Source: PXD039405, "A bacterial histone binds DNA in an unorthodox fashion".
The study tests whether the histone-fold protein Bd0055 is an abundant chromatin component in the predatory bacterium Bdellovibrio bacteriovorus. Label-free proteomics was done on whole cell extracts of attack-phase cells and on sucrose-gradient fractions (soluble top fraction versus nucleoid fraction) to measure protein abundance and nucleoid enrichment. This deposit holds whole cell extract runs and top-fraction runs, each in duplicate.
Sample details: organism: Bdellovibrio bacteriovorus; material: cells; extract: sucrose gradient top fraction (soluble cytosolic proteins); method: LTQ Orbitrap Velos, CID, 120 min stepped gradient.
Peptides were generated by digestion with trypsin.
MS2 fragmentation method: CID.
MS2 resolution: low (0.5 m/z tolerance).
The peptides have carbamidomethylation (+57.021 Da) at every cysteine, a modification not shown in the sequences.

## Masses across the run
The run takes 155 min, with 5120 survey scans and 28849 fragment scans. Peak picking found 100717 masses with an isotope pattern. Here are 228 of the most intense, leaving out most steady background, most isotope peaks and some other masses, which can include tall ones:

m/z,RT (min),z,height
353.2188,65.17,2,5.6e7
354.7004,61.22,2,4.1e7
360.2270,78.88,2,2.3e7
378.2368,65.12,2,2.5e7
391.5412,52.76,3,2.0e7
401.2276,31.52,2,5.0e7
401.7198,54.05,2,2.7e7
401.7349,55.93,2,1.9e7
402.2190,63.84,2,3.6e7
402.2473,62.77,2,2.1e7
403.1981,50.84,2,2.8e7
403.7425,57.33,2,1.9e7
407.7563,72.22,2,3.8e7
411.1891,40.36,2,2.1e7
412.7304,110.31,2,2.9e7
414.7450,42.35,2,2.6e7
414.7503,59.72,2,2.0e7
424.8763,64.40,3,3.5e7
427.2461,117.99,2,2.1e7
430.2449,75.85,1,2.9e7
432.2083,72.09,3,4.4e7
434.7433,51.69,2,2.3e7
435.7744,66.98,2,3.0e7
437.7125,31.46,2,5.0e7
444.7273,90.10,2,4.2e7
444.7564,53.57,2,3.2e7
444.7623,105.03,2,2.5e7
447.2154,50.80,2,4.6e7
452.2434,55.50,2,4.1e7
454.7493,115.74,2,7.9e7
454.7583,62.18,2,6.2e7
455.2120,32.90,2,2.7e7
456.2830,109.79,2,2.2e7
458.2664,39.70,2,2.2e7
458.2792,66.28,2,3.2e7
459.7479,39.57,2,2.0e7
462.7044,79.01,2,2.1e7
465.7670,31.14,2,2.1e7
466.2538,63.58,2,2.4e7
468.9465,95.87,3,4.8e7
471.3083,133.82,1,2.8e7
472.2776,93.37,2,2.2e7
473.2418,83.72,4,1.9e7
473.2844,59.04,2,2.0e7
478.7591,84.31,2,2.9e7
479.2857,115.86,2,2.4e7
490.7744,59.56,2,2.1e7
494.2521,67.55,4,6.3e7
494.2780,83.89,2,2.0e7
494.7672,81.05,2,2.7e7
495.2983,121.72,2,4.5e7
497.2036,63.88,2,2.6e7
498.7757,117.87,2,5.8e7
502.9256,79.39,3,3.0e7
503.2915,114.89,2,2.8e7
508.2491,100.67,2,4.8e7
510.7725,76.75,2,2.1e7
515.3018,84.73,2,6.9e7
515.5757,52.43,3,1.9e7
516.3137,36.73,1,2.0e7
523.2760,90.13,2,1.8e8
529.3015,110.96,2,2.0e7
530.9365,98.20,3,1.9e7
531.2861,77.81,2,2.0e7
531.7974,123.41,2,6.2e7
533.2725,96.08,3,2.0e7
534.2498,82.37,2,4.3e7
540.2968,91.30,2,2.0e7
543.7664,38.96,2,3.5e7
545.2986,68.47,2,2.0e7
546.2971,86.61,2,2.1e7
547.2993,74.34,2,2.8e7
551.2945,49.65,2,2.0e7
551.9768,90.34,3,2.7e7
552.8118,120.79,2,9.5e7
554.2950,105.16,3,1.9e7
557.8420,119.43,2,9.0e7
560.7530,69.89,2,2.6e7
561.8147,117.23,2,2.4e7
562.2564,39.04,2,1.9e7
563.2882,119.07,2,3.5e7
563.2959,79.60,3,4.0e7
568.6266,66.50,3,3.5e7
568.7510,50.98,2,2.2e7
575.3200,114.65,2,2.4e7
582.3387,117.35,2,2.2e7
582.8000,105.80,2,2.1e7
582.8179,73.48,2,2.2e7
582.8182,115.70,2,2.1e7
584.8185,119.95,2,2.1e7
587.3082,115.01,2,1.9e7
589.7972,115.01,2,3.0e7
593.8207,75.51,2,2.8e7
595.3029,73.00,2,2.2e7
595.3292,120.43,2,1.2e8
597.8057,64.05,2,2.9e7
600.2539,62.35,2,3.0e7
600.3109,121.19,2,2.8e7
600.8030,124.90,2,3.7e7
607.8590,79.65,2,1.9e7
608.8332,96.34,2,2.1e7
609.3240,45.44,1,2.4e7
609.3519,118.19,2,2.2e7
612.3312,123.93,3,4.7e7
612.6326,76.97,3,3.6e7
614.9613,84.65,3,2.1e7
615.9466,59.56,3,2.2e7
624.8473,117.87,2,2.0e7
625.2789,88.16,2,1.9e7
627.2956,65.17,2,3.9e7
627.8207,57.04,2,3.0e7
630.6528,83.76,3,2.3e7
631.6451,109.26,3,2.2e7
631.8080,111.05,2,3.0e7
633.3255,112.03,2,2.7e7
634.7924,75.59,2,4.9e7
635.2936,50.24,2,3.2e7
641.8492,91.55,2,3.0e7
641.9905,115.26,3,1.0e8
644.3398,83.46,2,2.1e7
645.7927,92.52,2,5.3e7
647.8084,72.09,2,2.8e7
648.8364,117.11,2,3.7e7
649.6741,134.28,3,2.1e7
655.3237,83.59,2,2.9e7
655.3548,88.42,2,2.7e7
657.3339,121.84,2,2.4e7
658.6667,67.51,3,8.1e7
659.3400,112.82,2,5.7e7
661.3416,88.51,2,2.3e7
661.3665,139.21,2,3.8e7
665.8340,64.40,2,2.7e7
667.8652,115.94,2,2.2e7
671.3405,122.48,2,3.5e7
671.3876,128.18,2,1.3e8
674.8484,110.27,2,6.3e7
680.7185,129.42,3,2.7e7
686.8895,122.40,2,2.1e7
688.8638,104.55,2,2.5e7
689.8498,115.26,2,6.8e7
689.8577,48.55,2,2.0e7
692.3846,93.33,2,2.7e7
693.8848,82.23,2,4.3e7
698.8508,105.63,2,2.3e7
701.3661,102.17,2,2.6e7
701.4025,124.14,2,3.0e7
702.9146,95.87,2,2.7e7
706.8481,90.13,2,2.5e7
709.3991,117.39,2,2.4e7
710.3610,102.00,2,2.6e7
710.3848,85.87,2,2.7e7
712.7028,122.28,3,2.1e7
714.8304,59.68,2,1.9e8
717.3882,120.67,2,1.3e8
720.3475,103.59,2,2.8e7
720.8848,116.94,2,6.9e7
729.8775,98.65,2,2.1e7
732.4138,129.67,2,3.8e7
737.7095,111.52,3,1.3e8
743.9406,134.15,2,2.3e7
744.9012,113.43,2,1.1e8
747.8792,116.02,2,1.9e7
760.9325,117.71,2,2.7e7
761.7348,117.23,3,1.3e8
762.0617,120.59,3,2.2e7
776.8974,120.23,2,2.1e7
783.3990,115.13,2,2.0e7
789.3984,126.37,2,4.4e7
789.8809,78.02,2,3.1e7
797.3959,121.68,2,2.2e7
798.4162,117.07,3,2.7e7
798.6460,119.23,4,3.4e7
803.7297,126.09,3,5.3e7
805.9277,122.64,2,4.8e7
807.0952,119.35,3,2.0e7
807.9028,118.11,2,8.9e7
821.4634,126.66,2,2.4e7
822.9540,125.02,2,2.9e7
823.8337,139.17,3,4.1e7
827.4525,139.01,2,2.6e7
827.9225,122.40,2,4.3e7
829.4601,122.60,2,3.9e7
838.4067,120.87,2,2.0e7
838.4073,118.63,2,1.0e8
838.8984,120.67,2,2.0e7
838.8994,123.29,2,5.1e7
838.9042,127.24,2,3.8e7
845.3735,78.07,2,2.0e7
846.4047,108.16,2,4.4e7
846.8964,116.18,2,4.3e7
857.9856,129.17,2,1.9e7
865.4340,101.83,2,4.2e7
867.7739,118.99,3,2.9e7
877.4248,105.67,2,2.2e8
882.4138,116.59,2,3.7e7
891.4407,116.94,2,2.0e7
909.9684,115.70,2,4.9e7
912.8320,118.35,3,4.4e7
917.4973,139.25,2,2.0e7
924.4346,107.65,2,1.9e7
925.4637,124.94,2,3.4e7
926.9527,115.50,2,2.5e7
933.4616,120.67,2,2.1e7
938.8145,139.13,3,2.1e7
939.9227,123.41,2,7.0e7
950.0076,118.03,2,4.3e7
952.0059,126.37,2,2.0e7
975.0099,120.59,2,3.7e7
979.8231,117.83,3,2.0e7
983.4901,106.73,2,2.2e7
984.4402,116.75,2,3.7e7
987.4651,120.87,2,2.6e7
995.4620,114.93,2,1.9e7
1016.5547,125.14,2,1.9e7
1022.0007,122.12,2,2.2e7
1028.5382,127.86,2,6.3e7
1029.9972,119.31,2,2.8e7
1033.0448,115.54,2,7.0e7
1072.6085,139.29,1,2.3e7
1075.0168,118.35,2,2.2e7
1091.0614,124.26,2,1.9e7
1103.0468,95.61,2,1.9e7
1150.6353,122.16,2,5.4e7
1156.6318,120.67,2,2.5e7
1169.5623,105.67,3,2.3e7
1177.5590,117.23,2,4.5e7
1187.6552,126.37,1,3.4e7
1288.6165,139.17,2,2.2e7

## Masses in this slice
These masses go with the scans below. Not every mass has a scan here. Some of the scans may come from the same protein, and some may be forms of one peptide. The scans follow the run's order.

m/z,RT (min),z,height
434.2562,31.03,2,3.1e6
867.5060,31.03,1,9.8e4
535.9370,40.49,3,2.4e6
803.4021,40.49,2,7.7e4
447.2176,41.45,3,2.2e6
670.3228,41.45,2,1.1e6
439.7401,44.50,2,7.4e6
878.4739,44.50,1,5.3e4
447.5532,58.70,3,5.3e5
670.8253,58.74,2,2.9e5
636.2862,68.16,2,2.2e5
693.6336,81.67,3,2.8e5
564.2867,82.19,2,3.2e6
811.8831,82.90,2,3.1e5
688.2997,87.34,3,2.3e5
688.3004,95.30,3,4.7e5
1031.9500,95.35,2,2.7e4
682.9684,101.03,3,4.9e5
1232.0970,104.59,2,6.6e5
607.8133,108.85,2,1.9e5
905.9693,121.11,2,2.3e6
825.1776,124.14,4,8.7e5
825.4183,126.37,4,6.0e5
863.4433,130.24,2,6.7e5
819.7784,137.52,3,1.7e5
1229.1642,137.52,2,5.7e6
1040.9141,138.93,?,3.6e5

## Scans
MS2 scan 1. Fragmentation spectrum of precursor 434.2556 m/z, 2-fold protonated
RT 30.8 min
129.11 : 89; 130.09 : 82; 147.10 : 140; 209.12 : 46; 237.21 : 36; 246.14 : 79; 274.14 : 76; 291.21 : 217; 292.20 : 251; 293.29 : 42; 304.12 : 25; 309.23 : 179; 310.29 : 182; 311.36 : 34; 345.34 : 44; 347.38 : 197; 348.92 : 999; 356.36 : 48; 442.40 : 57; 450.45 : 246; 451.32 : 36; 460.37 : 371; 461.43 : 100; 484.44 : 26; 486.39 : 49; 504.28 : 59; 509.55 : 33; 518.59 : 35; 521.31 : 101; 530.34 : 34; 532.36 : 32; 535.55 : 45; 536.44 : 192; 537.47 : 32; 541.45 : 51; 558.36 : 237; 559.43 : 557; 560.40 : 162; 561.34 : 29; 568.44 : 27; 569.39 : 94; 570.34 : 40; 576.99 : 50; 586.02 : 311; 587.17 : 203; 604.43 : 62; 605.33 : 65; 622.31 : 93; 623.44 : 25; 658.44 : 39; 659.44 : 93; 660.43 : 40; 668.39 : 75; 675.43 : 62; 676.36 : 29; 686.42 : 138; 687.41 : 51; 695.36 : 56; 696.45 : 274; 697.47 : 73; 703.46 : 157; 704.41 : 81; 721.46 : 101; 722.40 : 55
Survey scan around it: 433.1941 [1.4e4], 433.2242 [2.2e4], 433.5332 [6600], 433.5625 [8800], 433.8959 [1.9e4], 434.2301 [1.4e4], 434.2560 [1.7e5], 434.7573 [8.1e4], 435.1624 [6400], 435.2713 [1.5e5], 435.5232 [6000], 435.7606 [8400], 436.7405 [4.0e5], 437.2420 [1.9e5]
Call: GNHVLTVK (confident)
From: NADH-quinone oxidoreductase subunit I (nuoI, Q6MIR9)
Fragment assignments: 129.11 y1-H2O; 147.10 y1; 246.14 y2; 291.21 b3-H2O; 292.20 b3-NH3; 309.23 b3; 347.38 y3; 348.92 y6++; 442.40 y4-H2O; 460.37 y4; 461.43 y4 13C; 504.28 b5-NH3; 521.31 b5; 541.45 y5-H2O; 559.43 y5; 560.40 y5 13C; 604.43 b6-H2O; 605.33 b6-NH3; 622.31 b6; 623.44 b6 13C; 696.45 y6; 697.47 y6 13C; 703.46 b7-H2O; 721.46 b7; 722.40 b7 13C

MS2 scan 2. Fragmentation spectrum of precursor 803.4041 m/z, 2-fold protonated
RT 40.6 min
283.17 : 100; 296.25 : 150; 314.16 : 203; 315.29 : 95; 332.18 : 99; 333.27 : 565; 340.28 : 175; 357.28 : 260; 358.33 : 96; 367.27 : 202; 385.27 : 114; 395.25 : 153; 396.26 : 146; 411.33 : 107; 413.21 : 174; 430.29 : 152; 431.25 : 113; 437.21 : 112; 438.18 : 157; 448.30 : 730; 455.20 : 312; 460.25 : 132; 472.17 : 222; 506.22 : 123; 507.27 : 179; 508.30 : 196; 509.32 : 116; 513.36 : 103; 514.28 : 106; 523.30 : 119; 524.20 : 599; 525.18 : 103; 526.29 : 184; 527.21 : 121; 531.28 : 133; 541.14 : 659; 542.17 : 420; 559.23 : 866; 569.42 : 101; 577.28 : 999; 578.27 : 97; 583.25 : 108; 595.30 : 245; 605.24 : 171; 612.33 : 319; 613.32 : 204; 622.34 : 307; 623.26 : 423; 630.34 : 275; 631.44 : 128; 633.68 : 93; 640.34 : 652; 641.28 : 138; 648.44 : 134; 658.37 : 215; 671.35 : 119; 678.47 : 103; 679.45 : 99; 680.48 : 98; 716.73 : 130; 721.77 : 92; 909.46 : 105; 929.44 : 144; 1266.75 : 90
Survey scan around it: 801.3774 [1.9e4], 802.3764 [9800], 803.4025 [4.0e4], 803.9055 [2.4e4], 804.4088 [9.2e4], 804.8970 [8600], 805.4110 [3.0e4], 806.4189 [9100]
Call: GGILTHVDDEERHK (probable)
From: NADH-quinone oxidoreductase subunit I (nuoI, Q6MIR9)
Fragment assignments: 514.28 y8++; 569.42 y4; 678.47 b7

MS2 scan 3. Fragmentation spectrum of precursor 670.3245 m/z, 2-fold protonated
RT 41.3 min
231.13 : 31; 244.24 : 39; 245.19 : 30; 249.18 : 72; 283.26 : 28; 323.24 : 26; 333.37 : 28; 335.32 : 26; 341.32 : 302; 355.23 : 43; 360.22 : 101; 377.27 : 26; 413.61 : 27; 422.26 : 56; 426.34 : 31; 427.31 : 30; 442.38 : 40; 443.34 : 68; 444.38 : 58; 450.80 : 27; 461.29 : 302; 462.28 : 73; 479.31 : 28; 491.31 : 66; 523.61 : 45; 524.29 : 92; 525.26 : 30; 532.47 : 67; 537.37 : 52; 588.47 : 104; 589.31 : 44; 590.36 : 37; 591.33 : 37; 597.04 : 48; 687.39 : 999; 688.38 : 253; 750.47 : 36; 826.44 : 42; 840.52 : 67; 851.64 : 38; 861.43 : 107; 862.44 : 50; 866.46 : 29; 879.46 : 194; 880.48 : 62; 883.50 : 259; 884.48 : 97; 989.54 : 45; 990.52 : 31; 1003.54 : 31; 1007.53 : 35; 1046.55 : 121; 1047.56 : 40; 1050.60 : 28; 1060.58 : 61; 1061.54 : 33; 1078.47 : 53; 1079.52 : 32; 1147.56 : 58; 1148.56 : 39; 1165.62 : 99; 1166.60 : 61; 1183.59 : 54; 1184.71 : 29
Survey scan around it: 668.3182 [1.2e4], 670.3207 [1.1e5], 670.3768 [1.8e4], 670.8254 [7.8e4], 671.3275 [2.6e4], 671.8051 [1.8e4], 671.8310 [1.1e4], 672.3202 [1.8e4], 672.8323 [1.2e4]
Call: EFYGRPEQASR (confident)
From: Trigger factor (tig, Q6MH01)
Fragment assignments: 244.24 y2-H2O; 249.18 a2; 333.37 y3; 443.34 y4-H2O; 461.29 y4; 462.28 y4 13C; 479.31 b4-H2O; 687.39 y6; 688.38 y6 13C; 750.47 b6; 826.44 y7-NH3; 861.43 b7-H2O; 879.46 b7; 880.48 b7 13C; 883.50 y8-NH3; 884.48 y8-NH3 13C; 989.54 b8-H2O; 1007.53 b8; 1046.55 y9-NH3; 1047.56 y9-NH3 13C; 1060.58 b9-H2O; 1078.47 b9; 1079.52 b9 13C; 1147.56 b10-H2O; 1165.62 b10; 1166.60 b10 13C

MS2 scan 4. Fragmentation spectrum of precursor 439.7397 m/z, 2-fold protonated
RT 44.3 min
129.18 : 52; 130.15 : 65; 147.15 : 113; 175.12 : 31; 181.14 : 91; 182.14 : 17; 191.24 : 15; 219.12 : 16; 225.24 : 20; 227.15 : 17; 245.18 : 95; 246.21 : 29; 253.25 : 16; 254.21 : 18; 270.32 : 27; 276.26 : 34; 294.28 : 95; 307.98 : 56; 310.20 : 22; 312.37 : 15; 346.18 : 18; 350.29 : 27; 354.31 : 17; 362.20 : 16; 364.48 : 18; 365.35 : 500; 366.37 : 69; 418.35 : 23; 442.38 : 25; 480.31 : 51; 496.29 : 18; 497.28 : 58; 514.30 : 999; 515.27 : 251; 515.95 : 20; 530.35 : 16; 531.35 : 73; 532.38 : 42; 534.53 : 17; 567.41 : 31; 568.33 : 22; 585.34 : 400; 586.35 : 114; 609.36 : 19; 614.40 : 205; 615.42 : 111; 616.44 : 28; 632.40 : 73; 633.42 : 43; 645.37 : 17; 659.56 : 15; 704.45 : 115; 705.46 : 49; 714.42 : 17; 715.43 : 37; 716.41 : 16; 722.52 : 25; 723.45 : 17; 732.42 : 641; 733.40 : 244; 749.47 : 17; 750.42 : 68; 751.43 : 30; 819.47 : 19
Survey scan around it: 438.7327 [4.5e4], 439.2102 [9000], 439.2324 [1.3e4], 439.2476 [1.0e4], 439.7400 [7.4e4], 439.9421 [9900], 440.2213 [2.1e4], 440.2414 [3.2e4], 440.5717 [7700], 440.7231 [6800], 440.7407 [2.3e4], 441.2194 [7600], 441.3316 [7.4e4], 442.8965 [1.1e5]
Call: RIEDAFK (confident)
From: Trigger factor (tig, Q6MH01)
Fragment assignments: 130.15 y1-NH3; 147.15 y1; 270.32 b2; 276.26 y2-H2O; 294.28 y2; 365.35 y3; 366.37 y3 13C; 480.31 y4; 497.28 b4-NH3; 514.30 b4; 515.27 b4 13C; 567.41 b5-H2O; 585.34 b5; 586.35 b5 13C; 704.45 y6-H2O or a6; 715.43 b6-NH3; 716.41 b6-NH3 13C; 722.52 y6; 732.42 b6; 733.40 b6 13C

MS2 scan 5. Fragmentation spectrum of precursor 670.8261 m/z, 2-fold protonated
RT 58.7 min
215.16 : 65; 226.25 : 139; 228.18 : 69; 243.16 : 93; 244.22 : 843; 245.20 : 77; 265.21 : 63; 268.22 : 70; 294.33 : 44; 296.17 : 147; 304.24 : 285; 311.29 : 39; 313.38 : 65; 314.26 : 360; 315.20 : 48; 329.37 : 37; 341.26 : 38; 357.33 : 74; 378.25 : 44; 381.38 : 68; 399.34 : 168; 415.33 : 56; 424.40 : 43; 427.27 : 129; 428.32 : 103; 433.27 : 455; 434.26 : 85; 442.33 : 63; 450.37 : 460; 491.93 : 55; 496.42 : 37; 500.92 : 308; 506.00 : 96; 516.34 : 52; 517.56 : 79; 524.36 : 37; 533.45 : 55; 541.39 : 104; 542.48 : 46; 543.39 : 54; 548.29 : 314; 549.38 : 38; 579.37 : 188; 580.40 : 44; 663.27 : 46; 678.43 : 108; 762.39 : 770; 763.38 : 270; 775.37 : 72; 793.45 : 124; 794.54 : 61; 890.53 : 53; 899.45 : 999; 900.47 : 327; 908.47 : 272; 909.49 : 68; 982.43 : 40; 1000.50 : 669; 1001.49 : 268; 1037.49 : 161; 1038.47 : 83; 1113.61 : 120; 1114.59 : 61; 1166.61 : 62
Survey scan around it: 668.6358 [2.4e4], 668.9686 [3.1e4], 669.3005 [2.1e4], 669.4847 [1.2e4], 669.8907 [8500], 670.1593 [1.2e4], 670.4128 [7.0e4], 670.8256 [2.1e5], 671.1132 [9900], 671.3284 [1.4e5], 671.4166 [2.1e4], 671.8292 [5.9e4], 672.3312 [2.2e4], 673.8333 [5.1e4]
Call: GGILTHVDDEER (confident)
From: NADH-quinone oxidoreductase subunit I (nuoI, Q6MIR9)
Fragment assignments: 228.18 b3; 304.24 y2; 313.38 a4; 341.26 b4; 415.33 y3-H2O; 424.40 b5-H2O; 433.27 y3; 434.26 y3 13C; 442.33 b5; 450.37 y7++; 500.92 y8++; 548.29 y4; 549.38 y4 13C; 579.37 b6; 580.40 b6 13C; 663.27 y5; 678.43 b7; 762.39 y6; 763.38 y6 13C; 775.37 b8-H2O; 793.45 b8; 794.54 b8 13C; 890.53 b9-H2O; 899.45 y7; 900.47 y7 13C; 908.47 b9; 909.49 b9 13C; 982.43 y8-H2O; 1000.50 y8; 1001.49 y8 13C; 1037.49 b10; 1038.47 b10 13C; 1113.61 y9; 1114.59 y9 13C; 1166.61 b11

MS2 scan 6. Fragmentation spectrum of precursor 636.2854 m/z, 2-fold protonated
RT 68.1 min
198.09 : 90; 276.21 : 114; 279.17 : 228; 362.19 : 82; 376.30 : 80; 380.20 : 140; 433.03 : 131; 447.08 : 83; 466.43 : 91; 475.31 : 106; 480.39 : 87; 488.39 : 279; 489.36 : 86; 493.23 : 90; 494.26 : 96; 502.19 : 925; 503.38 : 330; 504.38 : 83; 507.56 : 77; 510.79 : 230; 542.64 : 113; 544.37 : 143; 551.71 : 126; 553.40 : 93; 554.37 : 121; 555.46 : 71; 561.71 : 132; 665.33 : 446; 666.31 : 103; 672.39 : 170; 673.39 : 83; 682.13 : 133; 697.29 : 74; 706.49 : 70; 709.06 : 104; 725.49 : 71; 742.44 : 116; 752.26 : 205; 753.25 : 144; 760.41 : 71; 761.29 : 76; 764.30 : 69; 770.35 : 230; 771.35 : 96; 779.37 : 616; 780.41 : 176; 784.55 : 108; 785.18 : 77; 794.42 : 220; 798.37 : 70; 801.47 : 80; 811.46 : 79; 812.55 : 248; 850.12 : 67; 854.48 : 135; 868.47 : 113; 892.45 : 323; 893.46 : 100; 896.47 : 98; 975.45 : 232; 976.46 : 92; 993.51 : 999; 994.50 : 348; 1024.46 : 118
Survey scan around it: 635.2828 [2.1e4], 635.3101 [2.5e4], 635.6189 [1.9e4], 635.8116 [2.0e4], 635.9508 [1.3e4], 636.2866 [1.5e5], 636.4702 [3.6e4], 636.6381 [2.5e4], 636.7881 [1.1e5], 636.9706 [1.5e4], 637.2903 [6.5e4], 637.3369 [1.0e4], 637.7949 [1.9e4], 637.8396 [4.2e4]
Call: M[Oxidation]MTLNYPEEK (likely) / MM[Oxidation]TLNYPEEK (unlikely)
The doubt is over which residue is modified.
From: NADH-quinone oxidoreductase subunit I (nuoI, Q6MIR9)
Fragment assignments (best match): 276.21 y2; 279.17 b2; 362.19 b3-H2O; 380.20 b3; 475.31 b4-H2O; 493.23 b4; 502.19 y4; 503.38 y4 13C; 665.33 y5; 666.31 y5 13C; 752.26 b6-H2O; 761.29 y6-H2O; 770.35 b6; 771.35 b6 13C; 779.37 y6; 780.41 y6 13C; 892.45 y7; 893.46 y7 13C; 975.45 y8-H2O; 993.51 y8; 994.50 y8 13C

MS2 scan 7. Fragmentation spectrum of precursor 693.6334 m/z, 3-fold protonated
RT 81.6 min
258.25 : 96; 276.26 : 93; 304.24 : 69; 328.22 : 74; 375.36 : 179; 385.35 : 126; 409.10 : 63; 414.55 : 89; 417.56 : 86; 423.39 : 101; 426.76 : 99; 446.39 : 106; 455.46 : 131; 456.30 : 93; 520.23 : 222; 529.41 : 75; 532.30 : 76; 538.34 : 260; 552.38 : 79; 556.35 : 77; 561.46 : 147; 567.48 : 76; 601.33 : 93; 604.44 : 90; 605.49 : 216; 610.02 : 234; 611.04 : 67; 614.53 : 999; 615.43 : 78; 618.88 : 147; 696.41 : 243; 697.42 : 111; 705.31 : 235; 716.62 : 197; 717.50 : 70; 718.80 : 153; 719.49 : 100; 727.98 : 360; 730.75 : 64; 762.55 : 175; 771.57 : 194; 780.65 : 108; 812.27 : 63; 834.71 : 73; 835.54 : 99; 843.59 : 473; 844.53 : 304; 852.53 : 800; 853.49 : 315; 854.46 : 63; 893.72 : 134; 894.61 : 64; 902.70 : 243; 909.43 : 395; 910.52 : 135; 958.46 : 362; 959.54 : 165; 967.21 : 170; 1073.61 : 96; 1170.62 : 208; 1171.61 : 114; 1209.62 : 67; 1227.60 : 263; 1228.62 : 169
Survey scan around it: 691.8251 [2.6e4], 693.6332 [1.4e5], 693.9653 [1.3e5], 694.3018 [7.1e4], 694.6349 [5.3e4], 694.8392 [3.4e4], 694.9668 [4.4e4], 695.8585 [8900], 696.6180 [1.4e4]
Call: RM[Oxidation]SEQGM[Oxidation]GPDDFASYVEK (confident)
From: Trigger factor (tig, Q6MH01)
Fragment assignments: 258.25 y2-H2O; 276.26 y2; 304.24 b2; 375.36 y3; 426.76 b7++; 455.46 b8++; 520.23 b4; 538.34 y4; 552.38 b10-H2O++; 561.46 b10++; 605.49 y11-H2O++; 610.02 b11-H2O++; 614.53 y11++; 618.88 b11++; 696.41 y6; 697.42 y6 13C; 705.31 b6; 716.62 y13++; 718.80 b13-H2O++; 727.98 b13++; 762.55 b14-H2O++; 771.57 b14++ or y14-H2O++; 780.65 y14++; 843.59 y7; 844.53 y7 13C; 852.53 b7; 853.49 b7 13C; 902.70 b16++; 909.43 b8; 910.52 b8 13C; 958.46 y8; 959.54 y8 13C; 967.21 b17++; 1073.61 y9; 1170.62 y10; 1171.61 y10 13C; 1209.62 y11-H2O; 1227.60 y11; 1228.62 y11 13C

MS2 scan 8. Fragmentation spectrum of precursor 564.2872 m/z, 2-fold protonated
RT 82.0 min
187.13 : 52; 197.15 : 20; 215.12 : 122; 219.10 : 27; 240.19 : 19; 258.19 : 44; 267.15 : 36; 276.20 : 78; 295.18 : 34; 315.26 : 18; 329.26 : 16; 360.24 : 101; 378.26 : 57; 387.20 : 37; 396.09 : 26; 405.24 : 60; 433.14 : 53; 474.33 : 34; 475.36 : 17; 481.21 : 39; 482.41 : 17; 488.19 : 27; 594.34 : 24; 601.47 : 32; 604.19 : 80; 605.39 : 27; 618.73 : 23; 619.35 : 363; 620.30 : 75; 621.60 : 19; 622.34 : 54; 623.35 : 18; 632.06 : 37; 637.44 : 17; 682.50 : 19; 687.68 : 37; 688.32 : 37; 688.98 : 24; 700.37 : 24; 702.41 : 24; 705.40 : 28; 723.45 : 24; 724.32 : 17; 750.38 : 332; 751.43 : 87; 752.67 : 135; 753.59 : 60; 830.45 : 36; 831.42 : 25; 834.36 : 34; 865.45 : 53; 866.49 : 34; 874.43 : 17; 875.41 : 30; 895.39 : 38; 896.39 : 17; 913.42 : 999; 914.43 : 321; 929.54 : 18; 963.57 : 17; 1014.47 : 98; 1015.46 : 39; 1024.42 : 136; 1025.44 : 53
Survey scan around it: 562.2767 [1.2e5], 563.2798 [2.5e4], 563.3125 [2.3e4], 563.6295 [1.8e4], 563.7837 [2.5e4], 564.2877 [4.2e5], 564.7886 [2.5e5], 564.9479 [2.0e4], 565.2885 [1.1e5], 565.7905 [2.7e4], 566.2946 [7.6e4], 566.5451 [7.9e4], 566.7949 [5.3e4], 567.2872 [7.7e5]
Call: LTYMLTEEK (possible) / LTYMITEEK (possible)
Mass alone cannot separate the I and L versions.
From: Trigger factor (tig, Q6MH01)
Fragment assignments (best match): 187.13 a2; 197.15 b2-H2O; 215.12 b2; 258.19 y2-H2O; 276.20 y2; 360.24 b3-H2O; 378.26 b3; 387.20 y3-H2O; 405.24 y3; 481.21 a4; 488.19 y4-H2O; 594.34 a5; 619.35 y5; 620.30 y5 13C; 622.34 b5; 623.35 b5 13C; 705.40 b6-H2O; 723.45 b6; 750.38 y6; 751.43 y6 13C; 834.36 b7-H2O; 895.39 y7-H2O; 913.42 y7; 914.43 y7 13C; 1014.47 y8; 1015.46 y8 13C

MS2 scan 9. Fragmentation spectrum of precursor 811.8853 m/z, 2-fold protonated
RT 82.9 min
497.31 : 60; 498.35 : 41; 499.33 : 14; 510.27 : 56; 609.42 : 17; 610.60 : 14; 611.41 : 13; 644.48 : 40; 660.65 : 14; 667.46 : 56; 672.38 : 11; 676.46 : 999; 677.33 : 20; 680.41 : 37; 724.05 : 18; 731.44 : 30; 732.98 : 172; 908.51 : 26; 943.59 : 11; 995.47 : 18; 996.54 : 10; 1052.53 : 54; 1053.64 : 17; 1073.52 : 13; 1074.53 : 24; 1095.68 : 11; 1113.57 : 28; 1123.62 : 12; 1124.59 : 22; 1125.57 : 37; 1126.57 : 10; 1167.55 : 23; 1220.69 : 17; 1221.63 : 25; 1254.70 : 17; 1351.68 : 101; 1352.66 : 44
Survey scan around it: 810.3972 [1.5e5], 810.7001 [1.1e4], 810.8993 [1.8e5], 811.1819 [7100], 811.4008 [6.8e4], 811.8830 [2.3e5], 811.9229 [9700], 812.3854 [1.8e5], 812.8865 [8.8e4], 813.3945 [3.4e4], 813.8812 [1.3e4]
Call: SALPSDGSIDAVSM[Oxidation]EK (confident)
From: DUF1266 domain-containing protein (Bd3309, Q6MI61)
Fragment assignments: 510.27 y4; 667.46 y13-H2O++; 676.46 y13++; 680.41 y6; 732.98 y14++; 908.51 y8; 1052.53 y10; 1053.64 y10 13C; 1113.57 b12; 1167.55 y11; 1351.68 y13; 1352.66 y13 13C

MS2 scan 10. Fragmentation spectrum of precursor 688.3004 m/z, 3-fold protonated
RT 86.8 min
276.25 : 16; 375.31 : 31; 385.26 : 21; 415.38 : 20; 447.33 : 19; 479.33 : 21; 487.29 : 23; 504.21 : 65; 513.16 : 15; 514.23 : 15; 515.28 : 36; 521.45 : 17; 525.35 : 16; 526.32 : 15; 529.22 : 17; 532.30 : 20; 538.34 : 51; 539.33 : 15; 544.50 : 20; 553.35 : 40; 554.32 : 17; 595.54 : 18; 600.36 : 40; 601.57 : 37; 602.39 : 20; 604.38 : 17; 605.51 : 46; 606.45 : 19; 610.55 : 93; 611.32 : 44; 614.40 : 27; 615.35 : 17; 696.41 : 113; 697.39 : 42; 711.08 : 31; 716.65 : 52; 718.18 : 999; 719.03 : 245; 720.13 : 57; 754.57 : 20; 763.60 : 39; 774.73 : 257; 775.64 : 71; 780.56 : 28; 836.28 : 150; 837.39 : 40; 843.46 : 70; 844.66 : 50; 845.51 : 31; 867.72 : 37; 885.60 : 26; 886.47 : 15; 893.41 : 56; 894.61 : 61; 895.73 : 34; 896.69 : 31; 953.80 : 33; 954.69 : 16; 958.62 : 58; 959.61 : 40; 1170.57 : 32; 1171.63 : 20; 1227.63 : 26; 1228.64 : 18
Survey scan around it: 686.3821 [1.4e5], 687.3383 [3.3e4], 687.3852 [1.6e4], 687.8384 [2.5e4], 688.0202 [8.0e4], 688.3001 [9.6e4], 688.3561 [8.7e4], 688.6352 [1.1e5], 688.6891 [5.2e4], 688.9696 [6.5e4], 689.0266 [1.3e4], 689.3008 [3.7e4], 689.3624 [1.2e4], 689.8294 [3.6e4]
Relative to scan 7, this peptide measures about 16.00 Da lighter. Shared peaks include that scan's y4, y6, y7, y8, y10, y11 and y14++. Moved by the same mass, divided by the ion's charge: scan 7's b4 to 504.21, b7 to 836.28, b8 to 893.41, b10++ to 553.35, b11++ to 610.55.
Call: RMSEQGM[Oxidation]GPDDFASYVEK (probable)
From: Trigger factor (tig, Q6MH01)
Fragment assignments: 504.21 b4; 538.34 y4; 539.33 y4 13C; 553.35 b10++; 610.55 b11++; 696.41 y6; 697.39 y6 13C; 780.56 y14++; 836.28 b7; 837.39 b7 13C; 843.46 y7; 893.41 b8; 894.61 b16++; 958.62 y8; 959.61 y8 13C; 1170.57 y10; 1171.63 y10 13C; 1227.63 y11; 1228.64 y11 13C

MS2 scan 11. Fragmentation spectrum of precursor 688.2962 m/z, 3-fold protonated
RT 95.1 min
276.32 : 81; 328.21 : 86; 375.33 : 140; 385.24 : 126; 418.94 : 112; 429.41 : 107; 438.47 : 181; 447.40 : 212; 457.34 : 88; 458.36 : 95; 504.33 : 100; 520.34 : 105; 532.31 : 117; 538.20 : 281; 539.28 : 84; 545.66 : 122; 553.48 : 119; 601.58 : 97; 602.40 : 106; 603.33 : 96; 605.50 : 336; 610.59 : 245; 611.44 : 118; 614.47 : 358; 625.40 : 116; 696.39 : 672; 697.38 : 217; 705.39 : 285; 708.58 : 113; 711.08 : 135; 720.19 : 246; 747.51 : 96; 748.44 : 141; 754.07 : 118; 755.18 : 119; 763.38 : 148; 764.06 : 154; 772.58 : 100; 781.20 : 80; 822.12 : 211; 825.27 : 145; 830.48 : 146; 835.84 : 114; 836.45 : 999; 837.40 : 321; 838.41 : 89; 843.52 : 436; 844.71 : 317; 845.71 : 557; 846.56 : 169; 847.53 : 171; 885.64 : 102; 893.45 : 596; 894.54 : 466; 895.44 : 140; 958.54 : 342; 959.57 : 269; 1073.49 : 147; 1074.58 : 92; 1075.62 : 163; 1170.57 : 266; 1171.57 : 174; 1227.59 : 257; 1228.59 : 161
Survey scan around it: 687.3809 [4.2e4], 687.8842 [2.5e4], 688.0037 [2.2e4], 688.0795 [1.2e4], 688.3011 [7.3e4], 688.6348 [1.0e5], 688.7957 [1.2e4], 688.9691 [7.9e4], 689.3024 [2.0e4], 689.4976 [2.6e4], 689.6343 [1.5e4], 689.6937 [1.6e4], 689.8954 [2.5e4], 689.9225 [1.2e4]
Same precursor as scan 10, but 8 min later. A modification may sit on another residue here, which would move the fragments between the two sites. The peaks in common include that scan's b7, b8, b10++, y6, y7, y8, y10 and y11.
Call: RM[Oxidation]SEQGMGPDDFASYVEK (probable)
From: Trigger factor (tig, Q6MH01)
Fragment assignments: 276.32 y2 or a2; 375.33 y3; 418.94 b7++; 447.40 b8++; 520.34 b4; 553.48 b10++; 605.50 y11-H2O++; 614.47 y11++; 625.40 y5; 696.39 y6; 697.38 y6 13C; 705.39 b6; 708.58 y13++; 720.19 b13++; 763.38 b14++ or y14-H2O++; 772.58 y14++; 836.45 b7; 837.40 b7 13C; 843.52 y7; 885.64 b16-H2O++; 893.45 b8; 958.54 y8; 1073.49 y9; 1074.58 y9 13C; 1170.57 y10; 1171.57 y10 13C; 1227.59 y11; 1228.59 y11 13C

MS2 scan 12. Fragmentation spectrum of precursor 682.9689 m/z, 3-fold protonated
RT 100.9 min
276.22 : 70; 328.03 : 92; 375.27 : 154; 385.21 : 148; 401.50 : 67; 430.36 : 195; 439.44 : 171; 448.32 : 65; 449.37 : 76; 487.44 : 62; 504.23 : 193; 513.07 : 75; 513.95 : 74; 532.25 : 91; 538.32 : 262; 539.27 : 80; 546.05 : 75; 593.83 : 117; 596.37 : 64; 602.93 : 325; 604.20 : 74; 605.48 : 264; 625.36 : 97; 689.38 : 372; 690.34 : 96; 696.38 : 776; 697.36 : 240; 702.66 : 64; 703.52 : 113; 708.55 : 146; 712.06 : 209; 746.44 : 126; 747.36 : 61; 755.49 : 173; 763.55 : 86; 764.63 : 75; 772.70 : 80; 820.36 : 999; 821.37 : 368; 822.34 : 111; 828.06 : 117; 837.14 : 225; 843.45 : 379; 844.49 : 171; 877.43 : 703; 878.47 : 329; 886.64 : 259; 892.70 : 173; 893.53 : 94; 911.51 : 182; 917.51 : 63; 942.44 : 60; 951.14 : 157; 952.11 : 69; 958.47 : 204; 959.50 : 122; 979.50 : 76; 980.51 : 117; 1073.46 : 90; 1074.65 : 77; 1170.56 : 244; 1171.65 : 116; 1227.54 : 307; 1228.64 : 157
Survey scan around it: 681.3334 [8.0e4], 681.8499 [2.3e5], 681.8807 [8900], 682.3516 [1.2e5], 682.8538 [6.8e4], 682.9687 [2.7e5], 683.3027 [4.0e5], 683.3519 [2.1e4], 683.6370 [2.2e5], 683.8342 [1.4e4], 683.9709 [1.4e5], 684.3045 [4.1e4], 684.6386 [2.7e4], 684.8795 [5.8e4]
Relative to scan 11, the neutral mass is about 15.98 Da lighter. Shared peaks include that scan's y6, y7, y8, y9, y10, y11, y13++ and y14++. Moved by the same mass, divided by the ion's charge: scan 11's b4 to 504.23, b6 to 689.38, b7 to 820.36, b8 to 877.43, b8++ to 439.44.
Call: RMSEQGMGPDDFASYVEK (confident)
From: Trigger factor (tig, Q6MH01)
Fragment assignments: 276.22 y2; 375.27 y3; 439.44 b8++; 504.23 b4; 538.32 y4; 539.27 y4 13C; 593.83 b11-H2O++; 602.93 b11++; 605.48 y11-H2O++; 625.36 y5; 689.38 b6; 690.34 b6 13C; 696.38 y6; 697.36 y6 13C; 708.55 y13++; 712.06 b13++; 746.44 b14-H2O++; 755.49 b14++; 763.55 y14-H2O++; 772.70 y14++; 820.36 b7; 821.37 b7 13C; 828.06 b15-H2O++ or y15-H2O++; 837.14 y15++ or b15++; 843.45 y7; 844.49 y7 13C; 877.43 b8; 878.47 b8 13C; 886.64 b16++; 951.14 b17++; 958.47 y8; 959.50 y8 13C; 1073.46 y9; 1074.65 y9 13C; 1170.56 y10; 1171.65 y10 13C; 1227.54 y11; 1228.64 y11 13C

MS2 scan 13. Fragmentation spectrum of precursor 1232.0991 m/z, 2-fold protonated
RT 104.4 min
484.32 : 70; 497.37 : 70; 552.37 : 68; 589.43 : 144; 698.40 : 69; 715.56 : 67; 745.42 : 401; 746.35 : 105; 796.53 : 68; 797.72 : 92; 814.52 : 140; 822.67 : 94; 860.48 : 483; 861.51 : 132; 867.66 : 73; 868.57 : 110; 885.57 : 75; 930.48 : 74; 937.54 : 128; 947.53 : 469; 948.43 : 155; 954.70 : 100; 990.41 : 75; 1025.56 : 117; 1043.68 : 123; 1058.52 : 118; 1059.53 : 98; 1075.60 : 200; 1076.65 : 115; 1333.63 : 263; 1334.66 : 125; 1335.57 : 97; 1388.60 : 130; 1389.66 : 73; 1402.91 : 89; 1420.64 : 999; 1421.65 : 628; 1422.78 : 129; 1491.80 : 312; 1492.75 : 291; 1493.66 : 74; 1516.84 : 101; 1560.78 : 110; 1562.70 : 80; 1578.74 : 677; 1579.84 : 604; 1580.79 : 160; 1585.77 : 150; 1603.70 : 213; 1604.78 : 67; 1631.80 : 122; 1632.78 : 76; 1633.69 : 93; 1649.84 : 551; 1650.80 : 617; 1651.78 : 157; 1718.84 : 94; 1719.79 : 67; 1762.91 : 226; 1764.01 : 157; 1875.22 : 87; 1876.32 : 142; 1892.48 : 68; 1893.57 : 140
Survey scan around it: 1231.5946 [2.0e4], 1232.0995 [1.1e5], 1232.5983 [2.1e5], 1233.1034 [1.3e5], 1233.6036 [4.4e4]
Call: no reliable match

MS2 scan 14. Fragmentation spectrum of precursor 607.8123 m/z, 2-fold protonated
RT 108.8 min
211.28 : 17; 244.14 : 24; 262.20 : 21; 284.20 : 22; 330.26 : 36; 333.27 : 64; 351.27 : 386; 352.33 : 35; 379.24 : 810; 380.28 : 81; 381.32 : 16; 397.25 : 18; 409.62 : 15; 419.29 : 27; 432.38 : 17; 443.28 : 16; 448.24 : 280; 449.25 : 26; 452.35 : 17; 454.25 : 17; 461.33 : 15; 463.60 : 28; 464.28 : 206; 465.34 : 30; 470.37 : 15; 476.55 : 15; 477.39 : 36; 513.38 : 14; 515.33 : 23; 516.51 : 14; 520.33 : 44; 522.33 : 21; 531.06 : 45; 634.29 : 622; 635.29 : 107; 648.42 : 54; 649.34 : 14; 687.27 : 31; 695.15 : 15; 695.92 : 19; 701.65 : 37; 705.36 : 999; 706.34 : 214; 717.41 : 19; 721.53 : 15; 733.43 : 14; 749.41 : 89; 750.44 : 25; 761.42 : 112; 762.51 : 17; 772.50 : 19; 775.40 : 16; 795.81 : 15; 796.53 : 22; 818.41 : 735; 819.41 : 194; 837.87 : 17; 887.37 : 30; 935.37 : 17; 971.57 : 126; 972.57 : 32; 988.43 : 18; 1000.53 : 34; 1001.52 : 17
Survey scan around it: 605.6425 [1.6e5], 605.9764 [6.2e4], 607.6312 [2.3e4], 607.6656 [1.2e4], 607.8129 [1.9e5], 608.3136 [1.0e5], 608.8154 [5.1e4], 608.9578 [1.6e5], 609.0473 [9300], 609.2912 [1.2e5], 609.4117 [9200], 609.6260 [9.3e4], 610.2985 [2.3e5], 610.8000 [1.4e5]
Call: EPGILAWDASR (confident)
From: DUF1266 domain-containing protein (Bd3309, Q6MI61)
Fragment assignments: 244.14 y2-H2O; 262.20 y2; 284.20 b3; 333.27 y3; 379.24 b4-H2O; 380.28 b4-H2O 13C; 448.24 y4; 449.25 y4 13C; 634.29 y5; 635.29 y5 13C; 687.27 y6-H2O; 705.36 y6; 706.34 y6 13C; 749.41 b7-H2O; 818.41 y7; 819.41 y7 13C; 971.57 y9-NH3; 972.57 y9-NH3 13C

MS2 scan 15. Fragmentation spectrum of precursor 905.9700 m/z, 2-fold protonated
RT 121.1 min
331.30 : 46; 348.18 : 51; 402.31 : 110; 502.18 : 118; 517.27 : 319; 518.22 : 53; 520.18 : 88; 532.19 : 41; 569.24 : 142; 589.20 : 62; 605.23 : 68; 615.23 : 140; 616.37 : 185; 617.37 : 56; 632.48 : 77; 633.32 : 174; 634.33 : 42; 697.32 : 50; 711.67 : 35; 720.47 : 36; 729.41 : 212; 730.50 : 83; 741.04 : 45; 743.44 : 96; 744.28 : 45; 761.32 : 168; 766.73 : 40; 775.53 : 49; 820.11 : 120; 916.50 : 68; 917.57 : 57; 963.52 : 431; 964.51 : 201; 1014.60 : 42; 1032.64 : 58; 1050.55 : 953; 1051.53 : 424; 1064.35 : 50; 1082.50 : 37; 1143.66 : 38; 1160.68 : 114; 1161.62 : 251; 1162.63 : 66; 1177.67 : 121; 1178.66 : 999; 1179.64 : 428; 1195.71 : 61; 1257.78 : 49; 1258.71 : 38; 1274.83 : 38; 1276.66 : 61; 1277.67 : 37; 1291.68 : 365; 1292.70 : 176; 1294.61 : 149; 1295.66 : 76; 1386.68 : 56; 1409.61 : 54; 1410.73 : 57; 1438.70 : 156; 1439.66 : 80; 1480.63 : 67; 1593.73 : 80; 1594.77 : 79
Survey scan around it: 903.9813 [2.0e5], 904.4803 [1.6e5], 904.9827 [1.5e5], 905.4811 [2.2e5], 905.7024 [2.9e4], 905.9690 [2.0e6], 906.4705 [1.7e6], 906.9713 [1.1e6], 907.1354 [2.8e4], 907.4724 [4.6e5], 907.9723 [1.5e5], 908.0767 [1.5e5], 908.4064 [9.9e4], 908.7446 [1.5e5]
Call: TAAEM[Oxidation]IQSSFLVDAIAK (probable)
From: Trigger factor (tig, Q6MH01)
Fragment assignments: 331.30 y3; 402.31 y4; 502.18 b5-H2O; 517.27 y5; 518.22 y5 13C; 520.18 b5; 605.23 a6; 615.23 b6-H2O; 616.37 y6; 617.37 y6 13C; 633.32 b6; 634.33 b6 13C; 729.41 y7; 730.50 y7 13C; 743.44 b7-H2O; 761.32 b7; 820.11 y15++; 963.52 y9; 964.51 y9 13C; 1032.64 y10-H2O; 1050.55 y10; 1051.53 y10 13C; 1082.50 b10; 1160.68 y11-H2O; 1161.62 y11-NH3; 1162.63 y11-NH3 13C; 1177.67 b11-H2O; 1178.66 y11; 1179.64 y11 13C; 1276.66 b12-H2O; 1291.68 y12; 1292.70 y12 13C; 1294.61 b12; 1295.66 b12 13C; 1409.61 b13; 1410.73 b13 13C; 1438.70 y13; 1439.66 y13 13C; 1480.63 b14; 1593.73 b15; 1594.77 b15 13C

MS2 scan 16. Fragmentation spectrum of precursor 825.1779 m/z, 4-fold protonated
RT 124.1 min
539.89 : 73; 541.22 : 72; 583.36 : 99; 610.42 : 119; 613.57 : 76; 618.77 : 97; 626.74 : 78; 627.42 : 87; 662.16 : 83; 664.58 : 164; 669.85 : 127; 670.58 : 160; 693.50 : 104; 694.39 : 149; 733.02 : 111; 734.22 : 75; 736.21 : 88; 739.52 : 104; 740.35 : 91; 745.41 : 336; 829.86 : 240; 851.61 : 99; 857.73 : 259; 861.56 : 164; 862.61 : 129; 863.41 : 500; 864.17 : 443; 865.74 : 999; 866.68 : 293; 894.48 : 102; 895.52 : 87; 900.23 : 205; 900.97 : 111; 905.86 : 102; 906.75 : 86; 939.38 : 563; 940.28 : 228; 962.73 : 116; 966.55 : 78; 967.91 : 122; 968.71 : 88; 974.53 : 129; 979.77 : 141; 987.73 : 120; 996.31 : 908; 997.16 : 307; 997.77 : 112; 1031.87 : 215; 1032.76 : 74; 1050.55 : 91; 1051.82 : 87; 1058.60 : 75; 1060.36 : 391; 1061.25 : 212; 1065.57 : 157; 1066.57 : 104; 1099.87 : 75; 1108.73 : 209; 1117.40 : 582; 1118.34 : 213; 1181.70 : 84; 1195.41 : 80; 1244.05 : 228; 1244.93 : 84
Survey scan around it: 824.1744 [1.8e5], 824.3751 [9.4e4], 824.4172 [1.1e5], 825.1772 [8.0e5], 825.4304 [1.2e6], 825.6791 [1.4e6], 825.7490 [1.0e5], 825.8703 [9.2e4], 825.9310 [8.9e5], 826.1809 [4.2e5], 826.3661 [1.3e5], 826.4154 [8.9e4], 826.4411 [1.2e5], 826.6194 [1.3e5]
Call: LGPEWQTPGVNGANFIYDINHLAYRPNLK (confident)
From: NADH-quinone oxidoreductase subunit I (nuoI, Q6MIR9)
Fragment assignments: 583.36 b5; 613.57 y10++; 627.42 y5; 745.41 y19+++; 861.56 y7; 863.41 y23+++; 865.74 y14++; 939.38 y15++; 966.55 b9; 974.53 y8; 996.31 y16++; 1031.87 y17++; 1060.36 y18++; 1065.57 b10; 1066.57 b10 13C; 1117.40 y19++; 1195.41 y21++; 1244.05 y22++

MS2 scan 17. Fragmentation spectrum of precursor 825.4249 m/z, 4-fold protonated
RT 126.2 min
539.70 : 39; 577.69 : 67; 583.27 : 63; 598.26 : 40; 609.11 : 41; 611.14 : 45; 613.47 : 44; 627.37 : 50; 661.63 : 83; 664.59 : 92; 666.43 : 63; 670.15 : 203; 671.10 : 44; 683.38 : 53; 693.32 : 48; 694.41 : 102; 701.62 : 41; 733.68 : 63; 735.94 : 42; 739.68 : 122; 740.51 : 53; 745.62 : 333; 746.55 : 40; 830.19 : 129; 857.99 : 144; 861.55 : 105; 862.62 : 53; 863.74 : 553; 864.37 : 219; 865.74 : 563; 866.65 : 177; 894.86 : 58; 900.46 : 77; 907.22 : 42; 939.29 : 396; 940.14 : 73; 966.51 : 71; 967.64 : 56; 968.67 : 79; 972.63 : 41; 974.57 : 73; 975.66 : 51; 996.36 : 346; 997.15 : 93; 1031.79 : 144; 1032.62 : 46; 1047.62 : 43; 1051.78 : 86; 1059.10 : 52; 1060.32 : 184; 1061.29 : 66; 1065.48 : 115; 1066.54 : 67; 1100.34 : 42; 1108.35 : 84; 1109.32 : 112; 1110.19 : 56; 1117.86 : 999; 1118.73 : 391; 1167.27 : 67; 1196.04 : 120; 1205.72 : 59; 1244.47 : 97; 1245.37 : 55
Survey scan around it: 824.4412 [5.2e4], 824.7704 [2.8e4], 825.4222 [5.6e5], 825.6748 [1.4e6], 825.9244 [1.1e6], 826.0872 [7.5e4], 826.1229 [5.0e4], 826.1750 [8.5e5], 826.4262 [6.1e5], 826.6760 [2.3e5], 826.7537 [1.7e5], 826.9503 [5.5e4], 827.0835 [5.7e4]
Call: LGPEWQTPGVN[Deamidated]GANFIYDINHLAYRPNLK (possible) / LGPEWQTPGVNGAN[Deamidated]FIYDINHLAYRPNLK (unlikely) / LGPEWQTPGVNGANFIYDIN[Deamidated]HLAYRPNLK (unlikely)
The doubt is over which residue is modified.
From: NADH-quinone oxidoreductase subunit I (nuoI, Q6MIR9), if the peptide is right
Fragment assignments (best match): 583.27 b5; 627.37 y5; 664.59 y16+++; 670.15 y11++; 693.32 b6-H2O; 694.41 b6-NH3; 745.62 y19+++; 861.55 y7; 862.62 y7 13C; 863.74 y23+++; 865.74 y14++; 939.29 y15++; 966.51 b9; 967.64 b9 13C; 974.57 y8; 975.66 y8 13C; 996.36 y16++; 1031.79 y17++; 1047.62 b10-H2O; 1051.78 b28+++ or y18-NH3++; 1060.32 y18++; 1065.48 b10; 1066.54 b10 13C; 1117.86 y19++; 1167.27 y20++; 1196.04 y21++; 1244.47 y22++

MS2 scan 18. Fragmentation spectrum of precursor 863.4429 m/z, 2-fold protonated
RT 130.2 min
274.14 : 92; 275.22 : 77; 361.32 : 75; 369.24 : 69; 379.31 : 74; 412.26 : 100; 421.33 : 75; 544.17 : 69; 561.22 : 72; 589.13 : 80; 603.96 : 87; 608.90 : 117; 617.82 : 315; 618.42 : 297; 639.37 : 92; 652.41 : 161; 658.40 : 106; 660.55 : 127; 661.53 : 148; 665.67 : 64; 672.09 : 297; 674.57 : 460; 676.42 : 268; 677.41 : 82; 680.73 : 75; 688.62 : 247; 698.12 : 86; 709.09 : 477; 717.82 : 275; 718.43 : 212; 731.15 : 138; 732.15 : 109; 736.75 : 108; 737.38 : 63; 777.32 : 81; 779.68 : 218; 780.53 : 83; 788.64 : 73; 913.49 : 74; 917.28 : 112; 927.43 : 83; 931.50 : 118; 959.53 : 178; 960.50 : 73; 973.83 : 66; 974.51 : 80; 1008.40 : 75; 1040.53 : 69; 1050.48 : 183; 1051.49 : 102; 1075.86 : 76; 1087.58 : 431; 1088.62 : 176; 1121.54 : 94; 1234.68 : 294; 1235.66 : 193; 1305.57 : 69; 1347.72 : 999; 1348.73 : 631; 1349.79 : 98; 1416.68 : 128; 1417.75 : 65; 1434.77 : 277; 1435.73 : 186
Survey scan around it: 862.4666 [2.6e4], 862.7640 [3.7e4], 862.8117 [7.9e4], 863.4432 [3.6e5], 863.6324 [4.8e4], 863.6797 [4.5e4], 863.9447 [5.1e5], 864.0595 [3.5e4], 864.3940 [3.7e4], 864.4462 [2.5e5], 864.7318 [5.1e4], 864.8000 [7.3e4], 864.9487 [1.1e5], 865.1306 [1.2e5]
Call: LLGHPASPWQFISWS (confident)
From: DUF1266 domain-containing protein (Bd3309, Q6MI61)
Fragment assignments: 274.14 y2-H2O; 379.31 y3; 421.33 b4; 561.22 a6; 617.82 b11++; 639.37 y5; 658.40 b7-H2O; 674.57 b12++; 676.42 b7; 677.41 b7 13C; 709.09 b13-H2O++; 931.50 a9; 959.53 b9; 960.50 b9 13C; 1050.48 y8; 1051.49 y8 13C; 1087.58 b10; 1088.62 b10 13C; 1234.68 b11; 1235.66 b11 13C; 1305.57 y11; 1347.72 b12; 1348.73 b12 13C; 1416.68 b13-H2O; 1434.77 b13; 1435.73 b13 13C

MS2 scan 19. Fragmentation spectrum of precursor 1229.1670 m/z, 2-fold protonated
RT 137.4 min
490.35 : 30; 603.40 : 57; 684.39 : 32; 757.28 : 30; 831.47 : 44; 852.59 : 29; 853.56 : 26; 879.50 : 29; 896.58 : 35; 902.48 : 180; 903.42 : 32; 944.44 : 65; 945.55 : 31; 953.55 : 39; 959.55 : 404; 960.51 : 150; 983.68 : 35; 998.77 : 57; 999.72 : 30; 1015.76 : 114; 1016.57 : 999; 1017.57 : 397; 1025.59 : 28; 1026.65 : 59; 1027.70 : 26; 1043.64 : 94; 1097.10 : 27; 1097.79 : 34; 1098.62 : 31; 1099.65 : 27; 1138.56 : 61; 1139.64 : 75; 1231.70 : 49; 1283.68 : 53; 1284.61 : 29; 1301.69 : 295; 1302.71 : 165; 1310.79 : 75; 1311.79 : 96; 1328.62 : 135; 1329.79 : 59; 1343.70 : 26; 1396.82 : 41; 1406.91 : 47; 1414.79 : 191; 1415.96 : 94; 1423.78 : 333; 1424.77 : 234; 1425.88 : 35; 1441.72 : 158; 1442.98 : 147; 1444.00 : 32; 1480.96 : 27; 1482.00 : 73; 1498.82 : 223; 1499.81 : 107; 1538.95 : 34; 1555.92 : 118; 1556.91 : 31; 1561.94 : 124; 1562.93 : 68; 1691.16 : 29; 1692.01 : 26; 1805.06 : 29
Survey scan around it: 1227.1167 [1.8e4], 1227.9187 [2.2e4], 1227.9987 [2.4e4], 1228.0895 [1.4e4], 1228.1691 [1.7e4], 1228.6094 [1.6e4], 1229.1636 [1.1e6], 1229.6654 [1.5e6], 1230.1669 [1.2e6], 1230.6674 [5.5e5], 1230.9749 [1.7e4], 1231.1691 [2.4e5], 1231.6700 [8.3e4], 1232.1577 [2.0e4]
Call: VLPELTNEFLATLGGPSDLETLK (confident)
From: Trigger factor (tig, Q6MH01)
Fragment assignments: 490.35 y4; 603.40 y5; 879.50 b8-NH3; 896.58 b8; 902.48 y8; 903.42 y8 13C; 953.55 y18++; 959.55 y9; 960.51 y9 13C; 1016.57 y10; 1017.57 y10 13C; 1025.59 b9-H2O; 1026.65 b9-NH3; 1027.70 b9-NH3 13C; 1043.64 b9; 1138.56 b10-H2O; 1139.64 b10-NH3; 1283.68 y13-H2O; 1301.69 y13; 1302.71 y13 13C; 1310.79 b12-H2O; 1311.79 b12-NH3; 1328.62 b12; 1329.79 b12 13C; 1396.82 y14-H2O; 1414.79 y14; 1415.96 y14 13C; 1423.78 b13-H2O; 1441.72 b13; 1480.96 b14-H2O; 1498.82 b14; 1499.81 b14 13C; 1538.95 b15-NH3; 1555.92 b15; 1556.91 b15 13C; 1561.94 y15; 1562.93 y15 13C; 1805.06 y17

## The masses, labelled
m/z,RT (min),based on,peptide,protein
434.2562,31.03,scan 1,GNHVLTVK,nuoI
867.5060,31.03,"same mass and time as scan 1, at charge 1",GNHVLTVK,nuoI
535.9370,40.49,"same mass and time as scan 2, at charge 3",GGILTHVDDEERHK,nuoI
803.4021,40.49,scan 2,GGILTHVDDEERHK,nuoI
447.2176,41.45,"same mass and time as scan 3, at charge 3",EFYGRPEQASR,tig
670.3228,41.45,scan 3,EFYGRPEQASR,tig
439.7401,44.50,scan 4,RIEDAFK,tig
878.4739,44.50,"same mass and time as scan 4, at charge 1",RIEDAFK,tig
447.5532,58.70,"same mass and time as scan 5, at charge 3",GGILTHVDDEER,nuoI
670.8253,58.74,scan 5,GGILTHVDDEER,nuoI
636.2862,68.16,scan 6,M[Oxidation]MTLNYPEEK (site uncertain),nuoI
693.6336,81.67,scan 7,RM[Oxidation]SEQGM[Oxidation]GPDDFASYVEK,tig
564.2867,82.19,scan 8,LTYMLTEEK (I or L uncertain),tig
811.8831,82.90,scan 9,SALPSDGSIDAVSM[Oxidation]EK,DUF1266 domain-containing protein (Q6MI61)
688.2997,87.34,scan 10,RMSEQGM[Oxidation]GPDDFASYVEK,tig
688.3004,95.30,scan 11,RM[Oxidation]SEQGMGPDDFASYVEK,tig
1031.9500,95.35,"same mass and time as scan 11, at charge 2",RM[Oxidation]SEQGMGPDDFASYVEK,tig
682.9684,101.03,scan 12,RMSEQGMGPDDFASYVEK,tig
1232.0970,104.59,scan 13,unlabelled,-
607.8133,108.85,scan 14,EPGILAWDASR,DUF1266 domain-containing protein (Q6MI61)
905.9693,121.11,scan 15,TAAEM[Oxidation]IQSSFLVDAIAK,tig
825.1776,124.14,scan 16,LGPEWQTPGVNGANFIYDINHLAYRPNLK,nuoI
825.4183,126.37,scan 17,LGPEWQTPGVN[Deamidated]GANFIYDINHLAYRPNLK (only a guess),"nuoI, if the peptide is right"
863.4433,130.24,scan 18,LLGHPASPWQFISWS,DUF1266 domain-containing protein (Q6MI61)
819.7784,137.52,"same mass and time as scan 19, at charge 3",VLPELTNEFLATLGGPSDLETLK,tig
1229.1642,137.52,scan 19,VLPELTNEFLATLGGPSDLETLK,tig
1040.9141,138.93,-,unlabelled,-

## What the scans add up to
- Scans 1, 2, 5, 6 and 16: 5 peptides of NADH-quinone oxidoreductase subunit I (nuoI, Q6MIR9). These scans cover residues 39-48, 57-64 and 129-171 of its 174 residues. Scan 17 may belong here too.
- Scans 3, 4, 7, 8, 10, 11, 12, 15 and 19: 6 peptides of Trigger factor (tig, Q6MH01). These scans cover residues 246-268, 282-288, 322-339, 347-363 and 394-413 of its 437 residues.
- Scans 9, 14 and 18: 3 peptides of DUF1266 domain-containing protein (Bd3309, Q6MI61). These scans cover residues 113-128, 166-176 and 242-256 of its 256 residues.